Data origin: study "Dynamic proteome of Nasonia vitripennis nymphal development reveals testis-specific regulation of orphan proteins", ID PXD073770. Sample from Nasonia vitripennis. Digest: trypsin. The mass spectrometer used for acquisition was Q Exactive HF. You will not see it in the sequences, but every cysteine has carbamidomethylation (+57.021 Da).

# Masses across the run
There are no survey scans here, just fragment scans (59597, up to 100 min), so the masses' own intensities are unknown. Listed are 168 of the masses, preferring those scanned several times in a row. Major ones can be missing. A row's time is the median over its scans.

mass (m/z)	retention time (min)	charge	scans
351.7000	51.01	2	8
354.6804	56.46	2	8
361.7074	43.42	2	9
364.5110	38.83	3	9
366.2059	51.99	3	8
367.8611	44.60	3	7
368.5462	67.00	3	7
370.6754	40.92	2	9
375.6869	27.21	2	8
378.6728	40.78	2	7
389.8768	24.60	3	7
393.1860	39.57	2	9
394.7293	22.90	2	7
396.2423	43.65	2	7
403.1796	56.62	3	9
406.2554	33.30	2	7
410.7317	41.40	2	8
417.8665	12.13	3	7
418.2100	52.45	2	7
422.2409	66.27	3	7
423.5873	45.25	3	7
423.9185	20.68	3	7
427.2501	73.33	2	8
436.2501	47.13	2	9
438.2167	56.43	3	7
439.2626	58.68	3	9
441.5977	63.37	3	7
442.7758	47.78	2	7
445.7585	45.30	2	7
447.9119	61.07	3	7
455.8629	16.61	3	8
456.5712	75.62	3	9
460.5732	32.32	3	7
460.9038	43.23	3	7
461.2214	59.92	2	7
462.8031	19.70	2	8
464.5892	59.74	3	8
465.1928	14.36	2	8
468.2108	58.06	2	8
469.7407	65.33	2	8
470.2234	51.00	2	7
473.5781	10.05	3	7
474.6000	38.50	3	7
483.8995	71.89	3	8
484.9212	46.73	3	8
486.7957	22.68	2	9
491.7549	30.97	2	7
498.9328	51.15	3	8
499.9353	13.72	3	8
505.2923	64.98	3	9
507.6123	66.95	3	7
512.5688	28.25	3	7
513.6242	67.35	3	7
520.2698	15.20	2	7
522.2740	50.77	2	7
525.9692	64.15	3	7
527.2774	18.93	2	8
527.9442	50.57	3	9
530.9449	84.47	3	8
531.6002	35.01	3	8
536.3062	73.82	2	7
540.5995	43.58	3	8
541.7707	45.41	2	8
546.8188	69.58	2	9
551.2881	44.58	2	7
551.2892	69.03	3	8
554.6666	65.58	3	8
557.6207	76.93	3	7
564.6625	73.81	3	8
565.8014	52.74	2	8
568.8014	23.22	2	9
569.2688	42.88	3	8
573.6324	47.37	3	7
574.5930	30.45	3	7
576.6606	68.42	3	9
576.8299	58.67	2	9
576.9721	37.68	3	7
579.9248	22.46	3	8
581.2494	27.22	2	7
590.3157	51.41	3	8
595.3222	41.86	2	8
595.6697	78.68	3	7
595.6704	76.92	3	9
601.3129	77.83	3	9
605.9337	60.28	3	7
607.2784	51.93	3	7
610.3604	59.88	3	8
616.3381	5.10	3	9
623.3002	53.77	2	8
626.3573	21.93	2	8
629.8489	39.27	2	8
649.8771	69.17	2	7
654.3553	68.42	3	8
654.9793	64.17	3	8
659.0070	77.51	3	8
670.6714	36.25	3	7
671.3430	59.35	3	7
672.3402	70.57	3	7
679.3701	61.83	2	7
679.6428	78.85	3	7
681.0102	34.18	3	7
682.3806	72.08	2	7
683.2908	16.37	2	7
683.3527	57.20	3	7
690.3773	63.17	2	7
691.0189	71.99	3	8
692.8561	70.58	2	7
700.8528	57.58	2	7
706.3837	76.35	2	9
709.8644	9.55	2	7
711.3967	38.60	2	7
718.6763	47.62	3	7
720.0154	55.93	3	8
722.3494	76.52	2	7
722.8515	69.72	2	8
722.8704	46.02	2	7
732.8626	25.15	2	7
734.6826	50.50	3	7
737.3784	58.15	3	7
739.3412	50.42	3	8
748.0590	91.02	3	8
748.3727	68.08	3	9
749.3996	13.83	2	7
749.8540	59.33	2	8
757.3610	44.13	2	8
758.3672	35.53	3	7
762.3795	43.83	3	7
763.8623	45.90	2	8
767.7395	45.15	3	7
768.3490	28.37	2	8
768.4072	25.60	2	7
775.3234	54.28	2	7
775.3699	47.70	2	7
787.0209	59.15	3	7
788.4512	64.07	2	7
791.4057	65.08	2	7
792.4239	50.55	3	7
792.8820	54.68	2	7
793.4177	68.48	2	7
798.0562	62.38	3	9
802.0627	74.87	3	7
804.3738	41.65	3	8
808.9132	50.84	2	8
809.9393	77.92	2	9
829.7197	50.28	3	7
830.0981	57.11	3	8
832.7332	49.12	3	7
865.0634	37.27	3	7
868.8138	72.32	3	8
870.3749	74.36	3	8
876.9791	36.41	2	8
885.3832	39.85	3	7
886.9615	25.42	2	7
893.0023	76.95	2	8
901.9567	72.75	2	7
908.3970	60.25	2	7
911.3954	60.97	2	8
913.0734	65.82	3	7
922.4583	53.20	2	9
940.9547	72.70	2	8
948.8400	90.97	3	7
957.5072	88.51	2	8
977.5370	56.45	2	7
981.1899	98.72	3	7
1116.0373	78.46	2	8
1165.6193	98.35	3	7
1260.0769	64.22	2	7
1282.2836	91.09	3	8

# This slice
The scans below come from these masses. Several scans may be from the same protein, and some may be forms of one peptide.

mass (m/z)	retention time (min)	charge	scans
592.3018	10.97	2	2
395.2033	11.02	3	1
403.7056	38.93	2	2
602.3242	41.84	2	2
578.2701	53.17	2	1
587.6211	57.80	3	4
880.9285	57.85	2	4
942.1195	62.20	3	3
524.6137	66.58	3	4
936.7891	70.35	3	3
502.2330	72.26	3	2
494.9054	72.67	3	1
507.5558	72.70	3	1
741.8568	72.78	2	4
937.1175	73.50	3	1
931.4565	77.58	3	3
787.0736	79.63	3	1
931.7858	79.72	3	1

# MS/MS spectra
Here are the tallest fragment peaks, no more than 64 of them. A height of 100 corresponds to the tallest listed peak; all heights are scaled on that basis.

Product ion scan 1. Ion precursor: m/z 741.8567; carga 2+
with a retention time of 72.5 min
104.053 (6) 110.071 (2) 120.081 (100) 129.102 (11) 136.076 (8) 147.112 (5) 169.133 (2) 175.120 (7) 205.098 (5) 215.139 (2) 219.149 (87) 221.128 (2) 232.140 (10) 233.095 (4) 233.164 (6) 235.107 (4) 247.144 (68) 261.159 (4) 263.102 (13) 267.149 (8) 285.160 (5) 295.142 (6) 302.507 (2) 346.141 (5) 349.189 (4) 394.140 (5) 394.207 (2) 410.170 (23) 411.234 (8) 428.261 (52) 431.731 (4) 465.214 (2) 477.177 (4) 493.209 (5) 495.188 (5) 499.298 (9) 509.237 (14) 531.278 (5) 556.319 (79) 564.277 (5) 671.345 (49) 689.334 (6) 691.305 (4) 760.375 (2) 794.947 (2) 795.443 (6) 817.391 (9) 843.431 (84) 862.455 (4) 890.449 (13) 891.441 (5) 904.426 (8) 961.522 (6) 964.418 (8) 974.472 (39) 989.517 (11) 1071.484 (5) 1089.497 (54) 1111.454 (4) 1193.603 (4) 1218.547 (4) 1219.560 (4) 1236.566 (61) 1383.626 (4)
Best match: VFFDMTADGAPVGR
Chance of being right: 0.99
Also possible: none
Annotated peaks:
  175.12 y1
  232.14 y2
  428.26 y4
  499.30 y5
  556.32 y6
  671.35 y7
  843.43 y9
  974.47 y10
  1089.50 y11
  1236.57 y12
  1383.63 y13
  247.14 b2
  394.21 b3
  509.24 b4
  411.23 y4-17
  1071.48 y11-18
  1218.55 y12-18
  219.15 a2
  205.10 int MT-28
  233.10 int MT
  235.11 int FD-28
  263.10 int FD
  267.15 int FF-28
  295.14 int FF
  394.14 int FDM
  410.17 int FFD
  495.19 int FDMT
  104.05 Imm-M
  120.08 Imm-F
  1219.56 y12-18+i
Looks chimeric with: LFRPDNFVFGQSGAGNNWAK, 3+, precursor 742.37. Ions: y1 147.11, b2 261.16, y6 689.33, y7 760.38, y8 817.39, b7 890.45, y9 904.43, b8 989.52, b10 1193.60

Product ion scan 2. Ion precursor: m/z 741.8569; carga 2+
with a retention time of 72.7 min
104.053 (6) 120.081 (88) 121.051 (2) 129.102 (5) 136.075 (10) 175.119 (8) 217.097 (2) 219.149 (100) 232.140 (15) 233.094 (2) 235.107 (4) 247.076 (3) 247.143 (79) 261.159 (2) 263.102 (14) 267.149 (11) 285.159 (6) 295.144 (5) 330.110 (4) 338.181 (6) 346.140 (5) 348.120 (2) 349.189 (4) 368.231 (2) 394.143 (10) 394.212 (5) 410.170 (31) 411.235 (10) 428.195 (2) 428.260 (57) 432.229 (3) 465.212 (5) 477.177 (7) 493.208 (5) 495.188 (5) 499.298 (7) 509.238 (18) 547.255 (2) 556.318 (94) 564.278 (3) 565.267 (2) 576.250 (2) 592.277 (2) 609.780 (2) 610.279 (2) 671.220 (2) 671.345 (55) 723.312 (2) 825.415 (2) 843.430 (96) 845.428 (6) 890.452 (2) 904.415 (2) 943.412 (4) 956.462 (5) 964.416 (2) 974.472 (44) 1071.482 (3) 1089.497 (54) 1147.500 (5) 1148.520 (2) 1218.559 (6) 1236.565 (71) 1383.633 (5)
Same precursor as scan 1 and at about the same time. Recurring here: that scan's y5, y6, y7, y9, y10, y11, y12 and y13.
Best match: VFFDMTADGAPVGR
Chance of being right: 0.99
Also possible: none
Annotated peaks:
  175.12 y1
  232.14 y2
  428.26 y4
  499.30 y5
  556.32 y6
  671.35 y7
  843.43 y9
  974.47 y10
  1089.50 y11
  1236.57 y12
  1383.63 y13
  247.14 b2
  394.21 b3
  509.24 b4
  411.24 y4-17
  825.42 y9-18
  956.46 y10-18
  1071.48 y11-18
  1218.56 y12-18
  609.78 y12-18(2+)
  723.31 b6-18
  219.15 a2
  233.09 int MT
  235.11 int FD-28
  247.08 int DM
  263.10 int FD
  267.15 int FF-28
  295.14 int FF
  330.11 int DMT-18
  348.12 int DMT
  394.14 int FDM
  410.17 int FFD
  495.19 int FDMT
  104.05 Imm-M
  120.08 Imm-F
  610.28 y12-18(2+)+i

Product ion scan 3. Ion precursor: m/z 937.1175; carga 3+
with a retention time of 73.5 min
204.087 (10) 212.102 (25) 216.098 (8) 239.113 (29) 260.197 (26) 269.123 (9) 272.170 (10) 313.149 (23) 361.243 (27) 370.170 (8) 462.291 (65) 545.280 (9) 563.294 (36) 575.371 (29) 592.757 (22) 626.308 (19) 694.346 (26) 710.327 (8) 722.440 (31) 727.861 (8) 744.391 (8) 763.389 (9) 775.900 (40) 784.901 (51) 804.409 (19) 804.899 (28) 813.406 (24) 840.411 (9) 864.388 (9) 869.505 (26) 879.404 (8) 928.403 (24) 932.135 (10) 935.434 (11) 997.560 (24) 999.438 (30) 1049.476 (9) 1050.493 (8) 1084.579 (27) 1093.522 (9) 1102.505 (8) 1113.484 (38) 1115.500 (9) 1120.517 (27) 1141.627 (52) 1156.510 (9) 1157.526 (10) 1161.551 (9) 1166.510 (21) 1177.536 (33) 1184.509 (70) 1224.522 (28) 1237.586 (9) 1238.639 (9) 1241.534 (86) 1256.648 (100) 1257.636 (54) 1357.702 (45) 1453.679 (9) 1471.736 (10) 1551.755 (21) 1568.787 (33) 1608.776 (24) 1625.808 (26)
Best match: HTGPGIM[Oxidation]SMANAGPNTN[Deamidated]GSQFFITTIK
Chance of being right: 0.90
Also possible: HTGPGIMSM[Oxidation]ANAGPNTN[Deamidated]GSQFFITTIK [0.05]
Annotated peaks for the first candidate:
  260.20 y2
  361.24 y3
  462.29 y4
  575.37 y5
  722.44 y6
  869.51 y7
  997.56 y8
  1141.63 y10
  1256.65 y11
  1357.70 y12
  1471.74 y13
  1568.79 y14
  784.90 y14(2+)
  1625.81 y15
  813.41 y15(2+)
  1050.49 y20(2+)
  239.11 b2
  563.29 b6
  710.33 b7
  928.40 b9
  999.44 b10
  1113.48 b11
  1184.51 b12
  592.76 b12(2+)
  1241.53 b13
  1238.64 y11-18
  727.86 y13-17(2+)
  1551.76 y14-17
  775.90 y14-18(2+)
  1608.78 y15-17
  804.41 y15-18(2+)
  804.90 y15-17(2+)
  840.41 y16-17(2+)
  1115.50 y21-17(2+)
  545.28 b6-18
  935.43 b10-64
  1049.48 b11-64
  1120.52 b12-64
  1166.51 b12-18
  1177.54 b13-64
  1224.52 b13-17
  212.10 int PN
  216.10 int NT
  269.12 int GPN
  313.15 int PNT
  370.17 int GPNT

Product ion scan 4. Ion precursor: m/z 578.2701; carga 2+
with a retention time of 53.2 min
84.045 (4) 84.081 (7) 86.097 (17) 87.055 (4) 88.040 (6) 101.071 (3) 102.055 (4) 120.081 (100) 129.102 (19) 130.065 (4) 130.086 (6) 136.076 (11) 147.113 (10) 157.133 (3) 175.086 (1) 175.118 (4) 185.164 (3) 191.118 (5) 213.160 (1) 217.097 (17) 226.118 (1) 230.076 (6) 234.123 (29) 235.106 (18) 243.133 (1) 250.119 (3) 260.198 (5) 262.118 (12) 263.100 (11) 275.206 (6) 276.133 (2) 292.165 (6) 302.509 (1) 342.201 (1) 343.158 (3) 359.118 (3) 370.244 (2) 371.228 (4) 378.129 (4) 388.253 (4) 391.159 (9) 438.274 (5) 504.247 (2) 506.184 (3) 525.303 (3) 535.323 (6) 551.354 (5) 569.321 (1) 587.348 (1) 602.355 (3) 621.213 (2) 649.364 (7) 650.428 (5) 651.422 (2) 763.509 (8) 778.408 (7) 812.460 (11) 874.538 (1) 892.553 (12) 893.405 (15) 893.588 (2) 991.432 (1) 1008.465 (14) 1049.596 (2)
Best match: FDDENFQLK
Chance of being right: 0.99
Also possible: none
Annotated peaks:
  147.11 y1
  260.20 y2
  388.25 y3
  535.32 y4
  649.36 y5
  778.41 y6
  1008.47 y8
  263.10 b2
  378.13 b3
  621.21 b5
  129.10 y1-18
  130.09 y1-17
  370.24 y3-18
  371.23 y3-17
  235.11 a2
  276.13 int FQ
  359.12 int DEN
  506.18 int DENF
  84.05 Imm-E-18
  84.08 Imm-K-17
  86.10 Imm-L/I
  87.06 Imm-N
  88.04 Imm-D
  101.07 Imm-Q
  102.06 Imm-E
  120.08 Imm-F
Looks chimeric with: NFELVLYKK, 2+, precursor 577.34. Ions: b2 262.12, y2 275.21, b3 391.16, b4 504.25, y4 551.35, y6 763.51, y7 892.55

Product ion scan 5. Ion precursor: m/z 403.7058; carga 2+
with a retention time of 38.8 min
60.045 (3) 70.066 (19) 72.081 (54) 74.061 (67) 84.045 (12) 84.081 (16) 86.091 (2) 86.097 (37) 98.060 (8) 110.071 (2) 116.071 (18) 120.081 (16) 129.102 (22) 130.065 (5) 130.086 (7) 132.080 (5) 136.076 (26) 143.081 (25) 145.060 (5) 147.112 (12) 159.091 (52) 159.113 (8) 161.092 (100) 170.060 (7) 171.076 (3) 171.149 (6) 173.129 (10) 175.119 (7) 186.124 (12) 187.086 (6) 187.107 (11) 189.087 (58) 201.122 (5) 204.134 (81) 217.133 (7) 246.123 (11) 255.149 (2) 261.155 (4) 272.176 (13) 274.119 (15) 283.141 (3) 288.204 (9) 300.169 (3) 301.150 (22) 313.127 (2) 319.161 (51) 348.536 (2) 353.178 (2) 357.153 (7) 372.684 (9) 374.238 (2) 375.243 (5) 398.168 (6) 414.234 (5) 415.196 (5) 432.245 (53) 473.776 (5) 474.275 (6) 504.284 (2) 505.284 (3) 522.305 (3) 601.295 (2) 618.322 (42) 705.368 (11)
Best match: TSWLDGK
Chance of being right: 0.99
Also possible: none
Annotated peaks:
  147.11 y1
  204.13 y2
  319.16 y3
  432.25 y4
  618.32 y5
  353.18 y6(2+)
  189.09 b2
  129.10 y1-18
  130.09 y1-17
  186.12 y2-18
  187.11 y2-17
  301.15 y3-18
  414.23 y4-18
  601.30 y5-17
  171.08 b2-18
  357.15 b3-18
  74.06 a1
  161.09 a2
  246.12 int SW-28
  272.18 int WL-28
  274.12 int SW
  300.17 int WL
  415.20 int WLD
  60.05 Imm-S
  84.08 Imm-K-17
  86.10 Imm-L/I
  159.09 Imm-W

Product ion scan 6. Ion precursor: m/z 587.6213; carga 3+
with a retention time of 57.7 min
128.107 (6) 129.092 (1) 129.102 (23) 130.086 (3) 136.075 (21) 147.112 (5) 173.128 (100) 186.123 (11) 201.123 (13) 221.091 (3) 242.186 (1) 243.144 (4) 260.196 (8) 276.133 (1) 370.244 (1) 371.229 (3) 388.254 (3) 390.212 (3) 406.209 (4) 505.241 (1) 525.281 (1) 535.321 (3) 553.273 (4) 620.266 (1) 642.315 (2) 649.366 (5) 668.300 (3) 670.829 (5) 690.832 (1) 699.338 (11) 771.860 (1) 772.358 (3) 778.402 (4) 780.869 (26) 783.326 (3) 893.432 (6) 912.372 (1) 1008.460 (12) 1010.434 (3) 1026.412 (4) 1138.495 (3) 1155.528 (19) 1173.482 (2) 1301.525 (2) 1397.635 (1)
Compared with scan 4, the neutral mass is about 605.32 Da heavier. Shared peaks include that scan's y1, y2, y3, y4, y5, y6 and y8.
Best match: SIYGGKFDDENFQLK
Chance of being right: 0.99
Also possible: none
Annotated peaks:
  147.11 y1
  260.20 y2
  388.25 y3
  535.32 y4
  649.37 y5
  778.40 y6
  893.43 y7
  1008.46 y8
  1155.53 y9
  642.32 y10(2+)
  670.83 y11(2+)
  699.34 y12(2+)
  780.87 y13(2+)
  201.12 b2
  129.10 y1-18
  130.09 y1-17
  242.19 y2-18
  370.24 y3-18
  371.23 y3-17
  1138.50 y9-17
  771.86 y13-18(2+)
  772.36 y13-17(2+)
  173.13 a2
  186.12 int GK
  221.09 int YG
  243.14 int GGK
  276.13 int FQ
  390.21 int GGKF
  406.21 int YGGK
  136.08 Imm-Y

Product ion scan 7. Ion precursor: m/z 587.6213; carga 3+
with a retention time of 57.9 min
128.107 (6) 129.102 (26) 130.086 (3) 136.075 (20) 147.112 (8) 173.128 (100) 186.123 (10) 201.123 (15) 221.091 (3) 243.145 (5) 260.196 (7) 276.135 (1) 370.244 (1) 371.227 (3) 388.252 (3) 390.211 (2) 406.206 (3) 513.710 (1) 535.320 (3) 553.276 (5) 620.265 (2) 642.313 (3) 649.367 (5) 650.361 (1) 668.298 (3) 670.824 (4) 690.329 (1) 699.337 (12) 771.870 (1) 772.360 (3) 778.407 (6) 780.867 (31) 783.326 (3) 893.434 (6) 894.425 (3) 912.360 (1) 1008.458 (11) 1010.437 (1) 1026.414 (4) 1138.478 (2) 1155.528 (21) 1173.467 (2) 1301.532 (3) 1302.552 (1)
The same precursor as scan 6 and at about the same time. Recurring here: scan 6's y6, y7, y8, y9, y10(2+), y11(2+), y12(2+) and y13(2+).
Best match: SIYGGKFDDENFQLK
Chance of being right: 0.99
Also possible: none
Annotated peaks:
  147.11 y1
  260.20 y2
  388.25 y3
  535.32 y4
  649.37 y5
  778.41 y6
  893.43 y7
  1008.46 y8
  1155.53 y9
  642.31 y10(2+)
  670.82 y11(2+)
  699.34 y12(2+)
  780.87 y13(2+)
  201.12 b2
  129.10 y1-18
  130.09 y1-17
  370.24 y3-18
  371.23 y3-17
  690.33 y12-18(2+)
  771.87 y13-18(2+)
  772.36 y13-17(2+)
  173.13 a2
  186.12 int GK
  221.09 int YG
  243.15 int GGK
  276.14 int FQ
  390.21 int GGKF
  406.21 int YGGK
  136.08 Imm-Y

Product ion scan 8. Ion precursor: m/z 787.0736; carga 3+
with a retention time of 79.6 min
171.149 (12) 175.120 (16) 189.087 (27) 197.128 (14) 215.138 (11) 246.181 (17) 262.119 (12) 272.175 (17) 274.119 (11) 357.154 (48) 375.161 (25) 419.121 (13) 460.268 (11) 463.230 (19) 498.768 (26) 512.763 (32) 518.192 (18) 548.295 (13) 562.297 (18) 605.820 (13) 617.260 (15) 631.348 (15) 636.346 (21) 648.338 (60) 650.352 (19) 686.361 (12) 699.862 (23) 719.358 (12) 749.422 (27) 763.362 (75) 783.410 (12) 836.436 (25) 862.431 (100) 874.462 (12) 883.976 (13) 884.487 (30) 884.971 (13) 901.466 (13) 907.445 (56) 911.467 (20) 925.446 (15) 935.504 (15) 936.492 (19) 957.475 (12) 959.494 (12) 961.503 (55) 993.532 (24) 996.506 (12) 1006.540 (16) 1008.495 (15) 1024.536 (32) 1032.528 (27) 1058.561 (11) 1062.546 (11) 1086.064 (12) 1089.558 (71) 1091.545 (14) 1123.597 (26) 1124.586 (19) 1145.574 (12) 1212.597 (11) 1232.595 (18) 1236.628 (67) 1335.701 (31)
Best match: TSWLDGKHVVFGAVVDGMDVVK
Chance of being right: 0.99
Also possible: none
Annotated peaks:
  246.18 y2
  460.27 y4
  648.34 y6
  763.36 y7
  862.43 y8
  961.50 y9
  1032.53 y10
  1089.56 y11
  1236.63 y12
  1335.70 y13
  936.49 y18(2+)
  1086.06 y20(2+)
  189.09 b2
  375.16 b3
  925.45 b8
  463.23 b8(2+)
  512.76 b9(2+)
  1123.60 b10
  562.30 b10(2+)
  699.86 b13(2+)
  357.15 b3-18
  907.45 b8-18
  274.12 int SW
  419.12 int DGMD

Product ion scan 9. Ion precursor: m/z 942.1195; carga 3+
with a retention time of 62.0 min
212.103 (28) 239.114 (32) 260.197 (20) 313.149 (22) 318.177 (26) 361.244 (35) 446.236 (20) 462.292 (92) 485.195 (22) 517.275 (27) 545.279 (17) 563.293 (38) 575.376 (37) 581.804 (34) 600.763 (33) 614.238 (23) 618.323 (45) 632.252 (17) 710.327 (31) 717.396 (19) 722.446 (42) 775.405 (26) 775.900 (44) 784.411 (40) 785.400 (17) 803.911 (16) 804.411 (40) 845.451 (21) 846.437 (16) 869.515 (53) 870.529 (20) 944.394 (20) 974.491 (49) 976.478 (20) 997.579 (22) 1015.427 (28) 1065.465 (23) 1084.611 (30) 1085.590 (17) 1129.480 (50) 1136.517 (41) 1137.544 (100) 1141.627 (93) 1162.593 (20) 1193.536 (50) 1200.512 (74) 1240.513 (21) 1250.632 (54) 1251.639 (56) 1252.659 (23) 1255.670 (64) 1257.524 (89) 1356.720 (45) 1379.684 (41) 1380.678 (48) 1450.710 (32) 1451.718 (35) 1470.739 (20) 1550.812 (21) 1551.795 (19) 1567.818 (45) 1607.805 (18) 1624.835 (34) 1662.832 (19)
Compared with scan 3, the neutral mass is about 15.01 Da heavier. Recurring here: that scan's y2, y3, y4, y5, y6, y7, y8 and y10.
Best match: HTGPGIM[Oxidation]SM[Oxidation]ANAGPNTNGSQFFITTIK
Chance of being right: 0.99
Also possible: none
Annotated peaks:
  260.20 y2
  361.24 y3
  462.29 y4
  575.38 y5
  722.45 y6
  869.52 y7
  997.58 y8
  1084.61 y9
  1141.63 y10
  1255.67 y11
  1356.72 y12
  1567.82 y14
  784.41 y14(2+)
  1624.84 y15
  239.11 b2
  563.29 b6
  710.33 b7
  944.39 b9
  1015.43 b10
  1129.48 b11
  1200.51 b12
  600.76 b12(2+)
  1257.52 b13
  775.41 y14-18(2+)
  775.90 y14-17(2+)
  1607.81 y15-17
  803.91 y15-18(2+)
  804.41 y15-17(2+)
  545.28 b6-18
  1136.52 b12-64
  1193.54 b13-64
  1240.51 b13-17
  212.10 int PN
  313.15 int PNT
Looks chimeric with: TDGSAAELYEQVTAQGNK, 2+, precursor 941.45. Ions: y3 318.18, y4 446.24, y5 517.28, y6 618.32, b7 632.25, y8 845.45, y9 974.49, y11 1250.63, y12 1379.68, y13 1450.71

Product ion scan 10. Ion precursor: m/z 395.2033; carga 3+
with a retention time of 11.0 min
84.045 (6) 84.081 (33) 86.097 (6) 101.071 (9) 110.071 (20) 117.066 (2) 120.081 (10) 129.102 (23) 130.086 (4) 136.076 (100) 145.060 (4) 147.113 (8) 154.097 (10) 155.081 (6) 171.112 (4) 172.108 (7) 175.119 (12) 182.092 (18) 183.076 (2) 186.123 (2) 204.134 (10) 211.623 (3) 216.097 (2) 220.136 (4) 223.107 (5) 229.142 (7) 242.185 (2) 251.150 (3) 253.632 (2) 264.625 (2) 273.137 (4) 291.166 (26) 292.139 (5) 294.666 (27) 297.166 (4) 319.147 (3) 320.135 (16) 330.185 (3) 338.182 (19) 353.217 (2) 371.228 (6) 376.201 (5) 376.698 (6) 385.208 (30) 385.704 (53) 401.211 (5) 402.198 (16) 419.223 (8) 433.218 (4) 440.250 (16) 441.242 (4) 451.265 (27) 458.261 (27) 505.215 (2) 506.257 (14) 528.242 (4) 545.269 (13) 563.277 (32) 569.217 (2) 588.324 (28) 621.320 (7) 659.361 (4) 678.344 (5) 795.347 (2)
Best match: KLESYGSQSGK
Chance of being right: 0.99
Also possible: none
Annotated peaks:
  147.11 y1
  204.13 y2
  291.17 y3
  419.22 y4
  506.26 y5
  253.63 y5(2+)
  563.28 y6
  242.19 b2
  371.23 b3
  458.26 b4
  621.32 b5
  678.34 b6
  129.10 y1-18
  130.09 y1-17
  186.12 y2-18
  401.21 y4-18
  402.20 y4-17
  545.27 y6-18
  273.14 y6-18(2+)
  353.22 b3-18
  440.25 b4-18
  117.07 int GS-28
  145.06 int GS
  216.10 int SQ
  84.05 Imm-E-18
  84.08 Imm-K-17
  86.10 Imm-L/I
  101.07 Imm-Q
  136.08 Imm-Y

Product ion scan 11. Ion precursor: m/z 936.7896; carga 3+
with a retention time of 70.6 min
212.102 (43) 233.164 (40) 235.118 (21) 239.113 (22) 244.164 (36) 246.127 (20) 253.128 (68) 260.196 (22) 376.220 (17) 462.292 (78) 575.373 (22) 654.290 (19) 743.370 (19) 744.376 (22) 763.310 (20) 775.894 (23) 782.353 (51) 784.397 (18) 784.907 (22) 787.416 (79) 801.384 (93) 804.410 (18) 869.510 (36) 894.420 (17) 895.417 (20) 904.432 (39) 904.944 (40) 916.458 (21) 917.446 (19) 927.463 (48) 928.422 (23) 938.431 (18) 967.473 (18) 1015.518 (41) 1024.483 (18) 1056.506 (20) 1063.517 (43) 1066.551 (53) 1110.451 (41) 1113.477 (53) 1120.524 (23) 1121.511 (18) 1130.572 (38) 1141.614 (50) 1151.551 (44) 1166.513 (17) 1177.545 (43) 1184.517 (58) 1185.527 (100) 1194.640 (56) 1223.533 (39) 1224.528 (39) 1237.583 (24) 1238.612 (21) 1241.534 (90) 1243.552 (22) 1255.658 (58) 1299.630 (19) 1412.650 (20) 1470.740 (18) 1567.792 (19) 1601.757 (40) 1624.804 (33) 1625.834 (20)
Best match: HTGPGIM[Oxidation]SMANAGPNTNGSQFFITTIK
Chance of being right: 0.45
Also possible: HTGPGIMSM[Oxidation]ANAGPNTNGSQFFITTIK [0.45]
Annotated peaks for the first candidate:
  260.20 y2
  462.29 y4
  575.37 y5
  869.51 y7
  1141.61 y10
  1255.66 y11
  1470.74 y13
  1567.79 y14
  784.40 y14(2+)
  1624.80 y15
  239.11 b2
  1113.48 b11
  1184.52 b12
  1241.53 b13
  775.89 y14-17(2+)
  804.41 y15-17(2+)
  1166.51 b12-18
  1223.53 b13-18
  1224.53 b13-17
  212.10 int GPG

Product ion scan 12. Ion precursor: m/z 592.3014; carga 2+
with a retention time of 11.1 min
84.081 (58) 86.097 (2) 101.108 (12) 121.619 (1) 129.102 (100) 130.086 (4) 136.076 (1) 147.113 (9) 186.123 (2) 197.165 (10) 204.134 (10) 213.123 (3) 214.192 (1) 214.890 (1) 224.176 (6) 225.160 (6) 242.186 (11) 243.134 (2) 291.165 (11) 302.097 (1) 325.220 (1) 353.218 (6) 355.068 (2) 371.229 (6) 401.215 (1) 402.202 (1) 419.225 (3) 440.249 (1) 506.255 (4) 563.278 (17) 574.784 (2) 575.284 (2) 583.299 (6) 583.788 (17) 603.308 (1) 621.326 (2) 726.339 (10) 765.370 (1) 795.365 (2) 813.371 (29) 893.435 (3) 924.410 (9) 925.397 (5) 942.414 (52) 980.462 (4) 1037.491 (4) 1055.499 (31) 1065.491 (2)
Same neutral mass as scan 10, in a different charge state and at about the same time. Shared peaks include that scan's b3, b5, y1, y2, y3, y4, y5 and y6.
Best match: KLESYGSQSGK
Chance of being right: 0.99
Also possible: none
Annotated peaks:
  147.11 y1
  204.13 y2
  291.17 y3
  419.23 y4
  506.26 y5
  563.28 y6
  726.34 y7
  813.37 y8
  942.41 y9
  1055.50 y10
  242.19 b2
  371.23 b3
  621.33 b5
  765.37 b7
  893.44 b8
  980.46 b9
  1037.49 b10
  129.10 y1-18
  130.09 y1-17
  186.12 y2-18
  401.22 y4-18
  402.20 y4-17
  795.37 y8-18
  924.41 y9-18
  925.40 y9-17
  224.18 b2-18
  225.16 b2-17
  353.22 b3-18
  440.25 b4-18
  603.31 b5-18
  101.11 a1
  214.19 a2
  583.30 precursor-18(2+)
  583.79 precursor-17(2+)
  243.13 int LE
  84.08 Imm-K-17
  86.10 Imm-L/I
  136.08 Imm-Y

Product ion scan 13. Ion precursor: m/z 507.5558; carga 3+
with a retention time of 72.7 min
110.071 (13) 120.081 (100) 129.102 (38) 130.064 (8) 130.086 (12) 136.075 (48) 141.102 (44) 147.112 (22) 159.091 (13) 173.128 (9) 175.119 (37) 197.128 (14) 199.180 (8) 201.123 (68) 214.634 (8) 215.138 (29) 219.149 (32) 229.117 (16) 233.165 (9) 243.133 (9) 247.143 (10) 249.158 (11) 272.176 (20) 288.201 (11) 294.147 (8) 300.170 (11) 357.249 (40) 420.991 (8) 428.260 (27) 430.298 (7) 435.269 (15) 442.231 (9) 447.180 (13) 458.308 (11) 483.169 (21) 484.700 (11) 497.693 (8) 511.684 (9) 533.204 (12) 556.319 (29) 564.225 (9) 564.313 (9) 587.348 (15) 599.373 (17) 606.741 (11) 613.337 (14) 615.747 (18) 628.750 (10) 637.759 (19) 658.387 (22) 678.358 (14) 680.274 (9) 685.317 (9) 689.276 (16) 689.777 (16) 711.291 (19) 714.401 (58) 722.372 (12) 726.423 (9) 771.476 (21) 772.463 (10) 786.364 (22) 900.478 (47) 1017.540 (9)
Best match: VFFDMTADGAPVGR + a calcium ion in place of two protons (+37.947 Da) (site open)
Chance of being right: 0.40
Also possible: none of these [0.60]
Annotated peaks:
  175.12 y1
  428.26 y4
  214.63 y4(2+)
  556.32 y6
  564.23 y11(2+)
  637.76 y12(2+)
  711.29 y13(2+)
  247.14 b2
  628.75 y12-18(2+)
  219.15 a2
  120.08 Imm-F

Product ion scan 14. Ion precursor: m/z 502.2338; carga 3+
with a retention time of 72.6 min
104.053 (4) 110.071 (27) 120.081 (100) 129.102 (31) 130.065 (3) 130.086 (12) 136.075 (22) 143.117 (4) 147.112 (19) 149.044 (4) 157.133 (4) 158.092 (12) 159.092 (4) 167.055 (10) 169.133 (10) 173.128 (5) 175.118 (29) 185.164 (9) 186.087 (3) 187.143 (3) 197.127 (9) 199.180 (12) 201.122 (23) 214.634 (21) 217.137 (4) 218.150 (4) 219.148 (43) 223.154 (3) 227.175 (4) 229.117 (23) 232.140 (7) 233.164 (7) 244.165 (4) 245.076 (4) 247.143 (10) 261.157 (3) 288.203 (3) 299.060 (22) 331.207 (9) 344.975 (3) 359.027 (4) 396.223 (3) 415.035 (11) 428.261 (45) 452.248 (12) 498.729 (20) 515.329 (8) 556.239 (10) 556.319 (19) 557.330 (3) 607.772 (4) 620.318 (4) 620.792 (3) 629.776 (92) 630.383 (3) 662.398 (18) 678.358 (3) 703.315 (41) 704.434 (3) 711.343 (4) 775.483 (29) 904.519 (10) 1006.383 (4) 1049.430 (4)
Relative to scan 2, this peptide measures about 21.98 Da heavier. Recurring here: that scan's b2, y1, y2, y4 and y6.
Best match: VFFDMTADGAPVGR plus a sodium ion in place of a proton (+21.982 Da), site not determined
Chance of being right: 0.90
Also possible: none
Annotated peaks:
  175.12 y1
  232.14 y2
  331.21 y3
  428.26 y4
  214.63 y4(2+)
  556.32 y6
  498.73 y10(2+)
  556.24 y11(2+)
  629.78 y12(2+)
  703.32 y13(2+)
  247.14 b2
  1006.38 b9
  158.09 y1-17
  219.15 a2
  169.13 int PV-28
  197.13 int PV
  104.05 Imm-M
  120.08 Imm-F

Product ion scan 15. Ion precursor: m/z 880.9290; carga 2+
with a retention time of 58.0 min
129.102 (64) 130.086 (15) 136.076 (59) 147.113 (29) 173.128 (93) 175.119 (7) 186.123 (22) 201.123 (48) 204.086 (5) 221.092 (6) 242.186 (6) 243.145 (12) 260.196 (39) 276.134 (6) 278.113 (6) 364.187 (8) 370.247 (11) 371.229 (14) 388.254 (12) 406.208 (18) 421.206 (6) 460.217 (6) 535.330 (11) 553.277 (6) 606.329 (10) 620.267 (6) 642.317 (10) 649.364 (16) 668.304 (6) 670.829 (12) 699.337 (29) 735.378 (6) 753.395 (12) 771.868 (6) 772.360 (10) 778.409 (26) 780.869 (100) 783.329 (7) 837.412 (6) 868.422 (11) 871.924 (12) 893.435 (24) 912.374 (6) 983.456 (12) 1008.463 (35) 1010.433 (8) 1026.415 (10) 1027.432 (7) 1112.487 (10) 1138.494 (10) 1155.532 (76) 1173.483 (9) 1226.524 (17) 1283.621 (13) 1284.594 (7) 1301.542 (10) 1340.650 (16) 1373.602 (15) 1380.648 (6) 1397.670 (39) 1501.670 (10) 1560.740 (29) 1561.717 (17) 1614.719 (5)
Same neutral mass as scan 6, at another charge and at about the same time. Shared peaks include scan 6's y6, y7, y8, y9, y10(2+), y11(2+), y12(2+) and y13(2+).
Best match: SIYGGKFDDENFQLK
Chance of being right: 0.99
Also possible: none
Annotated peaks:
  147.11 y1
  260.20 y2
  388.25 y3
  535.33 y4
  649.36 y5
  778.41 y6
  893.44 y7
  1008.46 y8
  1155.53 y9
  1283.62 y10
  642.32 y10(2+)
  1340.65 y11
  670.83 y11(2+)
  1397.67 y12
  699.34 y12(2+)
  1560.74 y13
  780.87 y13(2+)
  837.41 y14(2+)
  201.12 b2
  364.19 b3
  421.21 b4
  606.33 b6
  753.40 b7
  868.42 b8
  983.46 b9
  1112.49 b10
  1226.52 b11
  1373.60 b12
  1501.67 b13
  129.10 y1-18
  130.09 y1-17
  242.19 y2-18
  370.25 y3-18
  371.23 y3-17
  1138.49 y9-17
  1380.65 y12-17
  771.87 y13-18(2+)
  772.36 y13-17(2+)
  460.22 b5-18
  735.38 b7-18
  173.13 a2
  871.92 precursor-18(2+)
  186.12 int GK
  221.09 int YG
  243.15 int GGK
  276.13 int FQ
  278.11 int YGG
  406.21 int YGGK
  136.08 Imm-Y

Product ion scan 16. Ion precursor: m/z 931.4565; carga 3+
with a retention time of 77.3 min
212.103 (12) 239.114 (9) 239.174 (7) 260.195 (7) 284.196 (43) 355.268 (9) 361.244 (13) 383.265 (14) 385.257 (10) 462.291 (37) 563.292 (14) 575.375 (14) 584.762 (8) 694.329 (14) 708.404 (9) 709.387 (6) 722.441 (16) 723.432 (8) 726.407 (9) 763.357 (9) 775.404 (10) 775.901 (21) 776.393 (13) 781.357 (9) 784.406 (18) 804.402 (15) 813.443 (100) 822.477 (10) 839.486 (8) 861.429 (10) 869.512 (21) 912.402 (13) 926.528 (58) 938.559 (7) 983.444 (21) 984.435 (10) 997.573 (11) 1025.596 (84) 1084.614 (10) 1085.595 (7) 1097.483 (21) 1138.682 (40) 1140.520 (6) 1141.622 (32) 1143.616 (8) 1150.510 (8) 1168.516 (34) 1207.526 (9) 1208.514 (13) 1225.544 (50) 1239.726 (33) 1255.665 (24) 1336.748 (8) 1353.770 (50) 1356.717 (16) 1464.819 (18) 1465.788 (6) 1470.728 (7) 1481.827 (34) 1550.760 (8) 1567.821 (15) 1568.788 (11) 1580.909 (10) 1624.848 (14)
Compared with scan 9, the neutral mass is about 31.99 Da lighter. Recurring here: scan 9's y8, y9, y10, y11, y12, y14, y14(2+) and y15. Moved by the same mass, divided by the ion's charge: scan 9's b9 to 912.40, b10 to 983.44, b11 to 1097.48, b12 to 1168.52, b12(2+) to 584.76.
Best match: HTGPGIMSMANAGPNTNGSQFFITTIK
Chance of being right: 0.99
Also possible: none
Annotated peaks:
  260.20 y2
  361.24 y3
  462.29 y4
  575.38 y5
  722.44 y6
  869.51 y7
  997.57 y8
  1084.61 y9
  1141.62 y10
  1255.67 y11
  1356.72 y12
  1567.82 y14
  784.41 y14(2+)
  1624.85 y15
  239.11 b2
  563.29 b6
  694.33 b7
  781.36 b8
  912.40 b9
  983.44 b10
  1097.48 b11
  1168.52 b12
  584.76 b12(2+)
  1225.54 b13
  1550.76 y14-17
  775.40 y14-18(2+)
  775.90 y14-17(2+)
  804.40 y15-17(2+)
  763.36 b8-18
  1150.51 b12-18
  1207.53 b13-18
  1208.51 b13-17
  1140.52 a12
  212.10 int PN

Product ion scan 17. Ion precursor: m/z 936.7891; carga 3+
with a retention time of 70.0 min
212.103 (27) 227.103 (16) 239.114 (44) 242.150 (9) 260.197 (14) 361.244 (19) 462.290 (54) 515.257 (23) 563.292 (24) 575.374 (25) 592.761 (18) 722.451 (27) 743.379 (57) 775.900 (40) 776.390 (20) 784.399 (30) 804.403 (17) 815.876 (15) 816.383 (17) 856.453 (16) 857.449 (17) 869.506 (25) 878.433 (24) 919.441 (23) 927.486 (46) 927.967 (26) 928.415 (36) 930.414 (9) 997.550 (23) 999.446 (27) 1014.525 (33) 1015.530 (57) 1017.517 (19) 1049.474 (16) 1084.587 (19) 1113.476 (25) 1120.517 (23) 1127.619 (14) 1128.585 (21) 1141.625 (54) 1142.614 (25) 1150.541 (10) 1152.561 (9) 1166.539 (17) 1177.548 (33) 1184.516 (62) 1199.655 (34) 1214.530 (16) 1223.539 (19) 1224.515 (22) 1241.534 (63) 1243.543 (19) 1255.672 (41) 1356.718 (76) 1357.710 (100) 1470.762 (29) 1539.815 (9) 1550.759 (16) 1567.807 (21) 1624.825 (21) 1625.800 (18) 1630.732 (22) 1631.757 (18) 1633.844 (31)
Compared with scan 9, the neutral mass is about 15.99 Da lighter. Recurring here: scan 9's y7, y9, y10, y11, y12, y14, y14(2+) and y15. Shifted by that mass, divided by the ion's charge: that scan's b10 to 999.45, b11 to 1113.48, b12 to 1184.52, b12(2+) to 592.76, b13 to 1241.53.
Best match: HTGPGIM[Oxidation]SMANAGPNTNGSQFFITTIK
Chance of being right: 0.65
Also possible: HTGPGIMSM[Oxidation]ANAGPNTNGSQFFITTIK [0.30]
Annotated peaks for the first candidate:
  260.20 y2
  361.24 y3
  462.29 y4
  575.37 y5
  722.45 y6
  869.51 y7
  1084.59 y9
  1141.63 y10
  1255.67 y11
  1356.72 y12
  1470.76 y13
  1567.81 y14
  784.40 y14(2+)
  1624.83 y15
  239.11 b2
  563.29 b6
  999.45 b10
  1113.48 b11
  1184.52 b12
  592.76 b12(2+)
  1241.53 b13
  1550.76 y14-17
  775.90 y14-17(2+)
  804.40 y15-17(2+)
  1049.47 b11-64
  1120.52 b12-64
  1223.54 b13-18
  1224.52 b13-17
  212.10 int PN
  1357.71 y12+i

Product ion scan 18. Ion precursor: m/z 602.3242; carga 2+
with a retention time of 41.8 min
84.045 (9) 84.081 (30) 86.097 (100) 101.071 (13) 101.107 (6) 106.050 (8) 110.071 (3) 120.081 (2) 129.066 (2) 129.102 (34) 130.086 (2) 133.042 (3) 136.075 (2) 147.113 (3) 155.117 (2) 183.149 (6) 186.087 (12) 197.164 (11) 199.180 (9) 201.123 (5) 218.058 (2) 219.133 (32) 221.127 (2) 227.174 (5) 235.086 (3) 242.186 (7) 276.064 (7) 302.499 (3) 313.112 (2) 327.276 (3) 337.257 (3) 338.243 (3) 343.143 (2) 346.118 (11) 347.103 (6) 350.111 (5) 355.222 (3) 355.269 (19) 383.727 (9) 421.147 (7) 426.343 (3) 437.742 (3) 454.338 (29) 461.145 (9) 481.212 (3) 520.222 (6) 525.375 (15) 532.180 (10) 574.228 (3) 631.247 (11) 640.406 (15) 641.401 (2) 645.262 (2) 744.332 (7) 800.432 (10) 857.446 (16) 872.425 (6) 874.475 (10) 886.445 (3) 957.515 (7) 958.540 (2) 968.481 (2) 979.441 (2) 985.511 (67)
Best match: KIIVADCGQLS
Chance of being right: 0.99
Also possible: none
Annotated peaks:
  106.05 y1
  219.13 y2
  242.19 b2
  355.27 b3
  454.34 b4
  525.38 b5
  640.41 b6
  800.43 b7
  857.45 b8
  985.51 b9
  201.12 y2-18
  337.26 b3-18
  338.24 b3-17
  968.48 b9-17
  101.11 a1
  327.28 a3
  426.34 a4
  957.52 a9
  186.09 int GQ
  199.18 int II-28
  218.06 int CG
  227.17 int II
  276.06 int DC
  346.12 int CGQ
  347.10 int ADC
  461.15 int DCGQ
  84.05 Imm-Q-17
  84.08 Imm-K-17
  86.10 Imm-L/I
  101.07 Imm-Q
  133.04 Imm-C(cam)

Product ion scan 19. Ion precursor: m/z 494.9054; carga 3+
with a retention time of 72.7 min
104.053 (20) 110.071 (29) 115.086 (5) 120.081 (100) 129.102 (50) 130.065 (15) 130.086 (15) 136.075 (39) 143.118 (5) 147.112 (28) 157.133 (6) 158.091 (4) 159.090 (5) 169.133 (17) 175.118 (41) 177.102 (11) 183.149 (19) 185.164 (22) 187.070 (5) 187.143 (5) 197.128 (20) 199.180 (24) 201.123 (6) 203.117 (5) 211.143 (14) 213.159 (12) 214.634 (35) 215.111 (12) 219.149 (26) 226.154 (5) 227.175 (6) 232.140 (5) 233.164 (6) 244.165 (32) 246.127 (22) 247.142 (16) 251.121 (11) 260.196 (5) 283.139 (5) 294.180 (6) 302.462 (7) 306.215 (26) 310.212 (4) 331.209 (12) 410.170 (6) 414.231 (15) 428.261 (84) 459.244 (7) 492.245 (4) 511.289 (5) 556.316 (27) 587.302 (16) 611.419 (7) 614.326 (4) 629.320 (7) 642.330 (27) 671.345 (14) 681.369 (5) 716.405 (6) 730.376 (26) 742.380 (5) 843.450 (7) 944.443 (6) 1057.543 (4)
Same neutral mass as scan 1, in a different charge state and at about the same time. The peaks in common include scan 1's b2, y1, y2, y4, y6 and y7.
Best match: VFFDMTADGAPVGR
Chance of being right: 0.99
Also possible: none
Annotated peaks:
  175.12 y1
  232.14 y2
  331.21 y3
  428.26 y4
  214.63 y4(2+)
  556.32 y6
  671.35 y7
  742.38 y8
  247.14 b2
  158.09 y1-17
  215.11 y2-17
  219.15 a2
  410.17 int FFD
  104.05 Imm-M
  120.08 Imm-F
Looks chimeric with: LPVILEEVQFHR, 3+, precursor 493.95. Ions: b2 211.14, b3 310.21, y3 459.24, y4 587.30, y8 1057.54

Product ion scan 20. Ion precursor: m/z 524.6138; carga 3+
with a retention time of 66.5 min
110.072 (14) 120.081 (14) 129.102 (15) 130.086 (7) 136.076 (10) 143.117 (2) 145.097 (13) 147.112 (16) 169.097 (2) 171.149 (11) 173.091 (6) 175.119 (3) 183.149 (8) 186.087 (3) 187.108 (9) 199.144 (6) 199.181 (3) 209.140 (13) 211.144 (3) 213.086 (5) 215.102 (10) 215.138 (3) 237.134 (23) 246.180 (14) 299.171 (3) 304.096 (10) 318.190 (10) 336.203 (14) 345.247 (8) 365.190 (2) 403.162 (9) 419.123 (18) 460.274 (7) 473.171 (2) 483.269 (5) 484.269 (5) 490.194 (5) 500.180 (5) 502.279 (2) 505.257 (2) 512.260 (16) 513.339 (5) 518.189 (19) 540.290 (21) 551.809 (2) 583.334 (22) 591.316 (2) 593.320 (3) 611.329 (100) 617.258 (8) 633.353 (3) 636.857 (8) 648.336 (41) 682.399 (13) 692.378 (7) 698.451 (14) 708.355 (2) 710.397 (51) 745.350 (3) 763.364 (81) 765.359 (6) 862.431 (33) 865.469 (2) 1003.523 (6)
Relative to scan 8, the neutral mass is about 787.38 Da lighter. Shared peaks include that scan's y2, y4, y6, y7 and y8.
Best match: HVVFGAVVDGMDVVK
Chance of being right: 0.99
Also possible: none
Annotated peaks:
  147.11 y1
  246.18 y2
  345.25 y3
  460.27 y4
  591.32 y5
  648.34 y6
  763.36 y7
  862.43 y8
  237.13 b2
  336.20 b3
  483.27 b4
  540.29 b5
  611.33 b6
  710.40 b7
  129.10 y1-18
  130.09 y1-17
  745.35 y7-18
  318.19 b3-18
  593.32 b6-18
  209.14 a2
  583.33 a6
  682.40 a7
  171.15 int VV-28
  187.11 int VD-28
  199.14 int VV
  215.10 int VD
  304.10 int DGM
  403.16 int VDGM
  419.12 int DGMD
  110.07 Imm-H
  120.08 Imm-F

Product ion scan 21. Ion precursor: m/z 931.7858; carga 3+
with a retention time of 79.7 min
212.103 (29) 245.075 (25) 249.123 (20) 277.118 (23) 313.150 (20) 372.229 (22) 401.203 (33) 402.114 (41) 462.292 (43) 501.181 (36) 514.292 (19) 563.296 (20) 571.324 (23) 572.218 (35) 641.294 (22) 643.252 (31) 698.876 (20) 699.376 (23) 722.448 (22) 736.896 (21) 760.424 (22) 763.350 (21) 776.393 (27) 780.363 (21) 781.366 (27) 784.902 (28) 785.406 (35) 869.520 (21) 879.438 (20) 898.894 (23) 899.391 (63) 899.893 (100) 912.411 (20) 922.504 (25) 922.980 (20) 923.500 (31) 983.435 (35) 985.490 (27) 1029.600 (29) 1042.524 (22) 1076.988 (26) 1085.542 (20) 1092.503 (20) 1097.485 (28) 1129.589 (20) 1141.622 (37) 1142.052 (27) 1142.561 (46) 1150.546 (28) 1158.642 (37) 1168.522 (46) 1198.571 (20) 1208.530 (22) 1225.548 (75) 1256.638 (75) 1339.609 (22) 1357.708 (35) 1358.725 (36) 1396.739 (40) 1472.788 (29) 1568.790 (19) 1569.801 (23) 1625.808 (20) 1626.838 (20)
Against scan 16, the neutral mass is about 0.99 Da heavier. The peaks in common include scan 16's b10, b11, b12, b13, y4, y6, y7 and y10. Moved by the same mass, divided by the ion's charge: that scan's y11 to 1256.64, y12 to 1357.71, y14 to 1568.79, y14(2+) to 784.90, y15 to 1625.81.
Best match: HTGPGIMSMANAGPNTN[Deamidated]GSQFFITTIK
Chance of being right: 0.98
Also possible: none
Annotated peaks:
  462.29 y4
  722.45 y6
  869.52 y7
  1141.62 y10
  571.32 y10(2+)
  1256.64 y11
  1357.71 y12
  1568.79 y14
  784.90 y14(2+)
  1625.81 y15
  563.30 b6
  781.37 b8
  912.41 b9
  983.44 b10
  1097.49 b11
  1168.52 b12
  1225.55 b13
  898.89 b19(2+)
  776.39 y14-17(2+)
  763.35 b8-18
  1208.53 b13-17
  212.10 int GPG
  313.15 int PNT
  785.41 y14(2+)+i
  1569.80 y14+i

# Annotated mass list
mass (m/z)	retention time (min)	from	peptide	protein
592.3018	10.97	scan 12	KLESYGSQSGK	Peptidyl-prolyl cis-trans isomerase (K7IM71)
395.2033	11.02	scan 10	KLESYGSQSGK	Peptidyl-prolyl cis-trans isomerase (K7IM71)
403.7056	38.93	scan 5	TSWLDGK	Peptidyl-prolyl cis-trans isomerase (K7IM71)
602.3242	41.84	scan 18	KIIVADCGQLS	Peptidyl-prolyl cis-trans isomerase (K7IM71)
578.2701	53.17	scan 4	FDDENFQLK	Peptidyl-prolyl cis-trans isomerase (K7IM71)
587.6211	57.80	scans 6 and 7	SIYGGKFDDENFQLK	Peptidyl-prolyl cis-trans isomerase (K7IM71)
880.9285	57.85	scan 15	SIYGGKFDDENFQLK	Peptidyl-prolyl cis-trans isomerase (K7IM71)
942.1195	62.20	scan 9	HTGPGIM[Oxidation]SM[Oxidation]ANAGPNTNGSQFFITTIK	Peptidyl-prolyl cis-trans isomerase (K7IM71)
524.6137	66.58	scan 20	HVVFGAVVDGMDVVK	Peptidyl-prolyl cis-trans isomerase (K7IM71)
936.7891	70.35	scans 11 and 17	HTGPGIM[Oxidation]SMANAGPNTNGSQFFITTIK (site uncertain)	Peptidyl-prolyl cis-trans isomerase (K7IM71)
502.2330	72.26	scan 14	VFFDMTADGAPVGR, carrying a sodium ion in place of a proton (+21.982 Da) at an undetermined site	Peptidyl-prolyl cis-trans isomerase (K7IM71)
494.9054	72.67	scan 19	VFFDMTADGAPVGR	Peptidyl-prolyl cis-trans isomerase (K7IM71)
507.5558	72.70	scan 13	VFFDMTADGAPVGR with a calcium ion in place of two protons (+37.947 Da); the site is not settled (only a guess)	Peptidyl-prolyl cis-trans isomerase (K7IM71), if the peptide is right
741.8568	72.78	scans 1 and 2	VFFDMTADGAPVGR	Peptidyl-prolyl cis-trans isomerase (K7IM71)
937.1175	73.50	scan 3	HTGPGIM[Oxidation]SMANAGPNTN[Deamidated]GSQFFITTIK (site uncertain)	Peptidyl-prolyl cis-trans isomerase (K7IM71)
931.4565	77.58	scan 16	HTGPGIMSMANAGPNTNGSQFFITTIK	Peptidyl-prolyl cis-trans isomerase (K7IM71)
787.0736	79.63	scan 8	TSWLDGKHVVFGAVVDGMDVVK	Peptidyl-prolyl cis-trans isomerase (K7IM71)
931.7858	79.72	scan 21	HTGPGIMSMANAGPNTN[Deamidated]GSQFFITTIK	Peptidyl-prolyl cis-trans isomerase (K7IM71)

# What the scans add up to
- Scans 1, 2, 3, 4, 5, 6, 7, 8, 9, 10, 11, 12, 14, 15, 16, 17, 18, 19, 20 and 21: 9 peptides of Peptidyl-prolyl cis-trans isomerase (100114083, K7IM71). These scans cover residues 6-19, 77-151 and 155-165 of its 165 residues. Scan 13 may belong here too.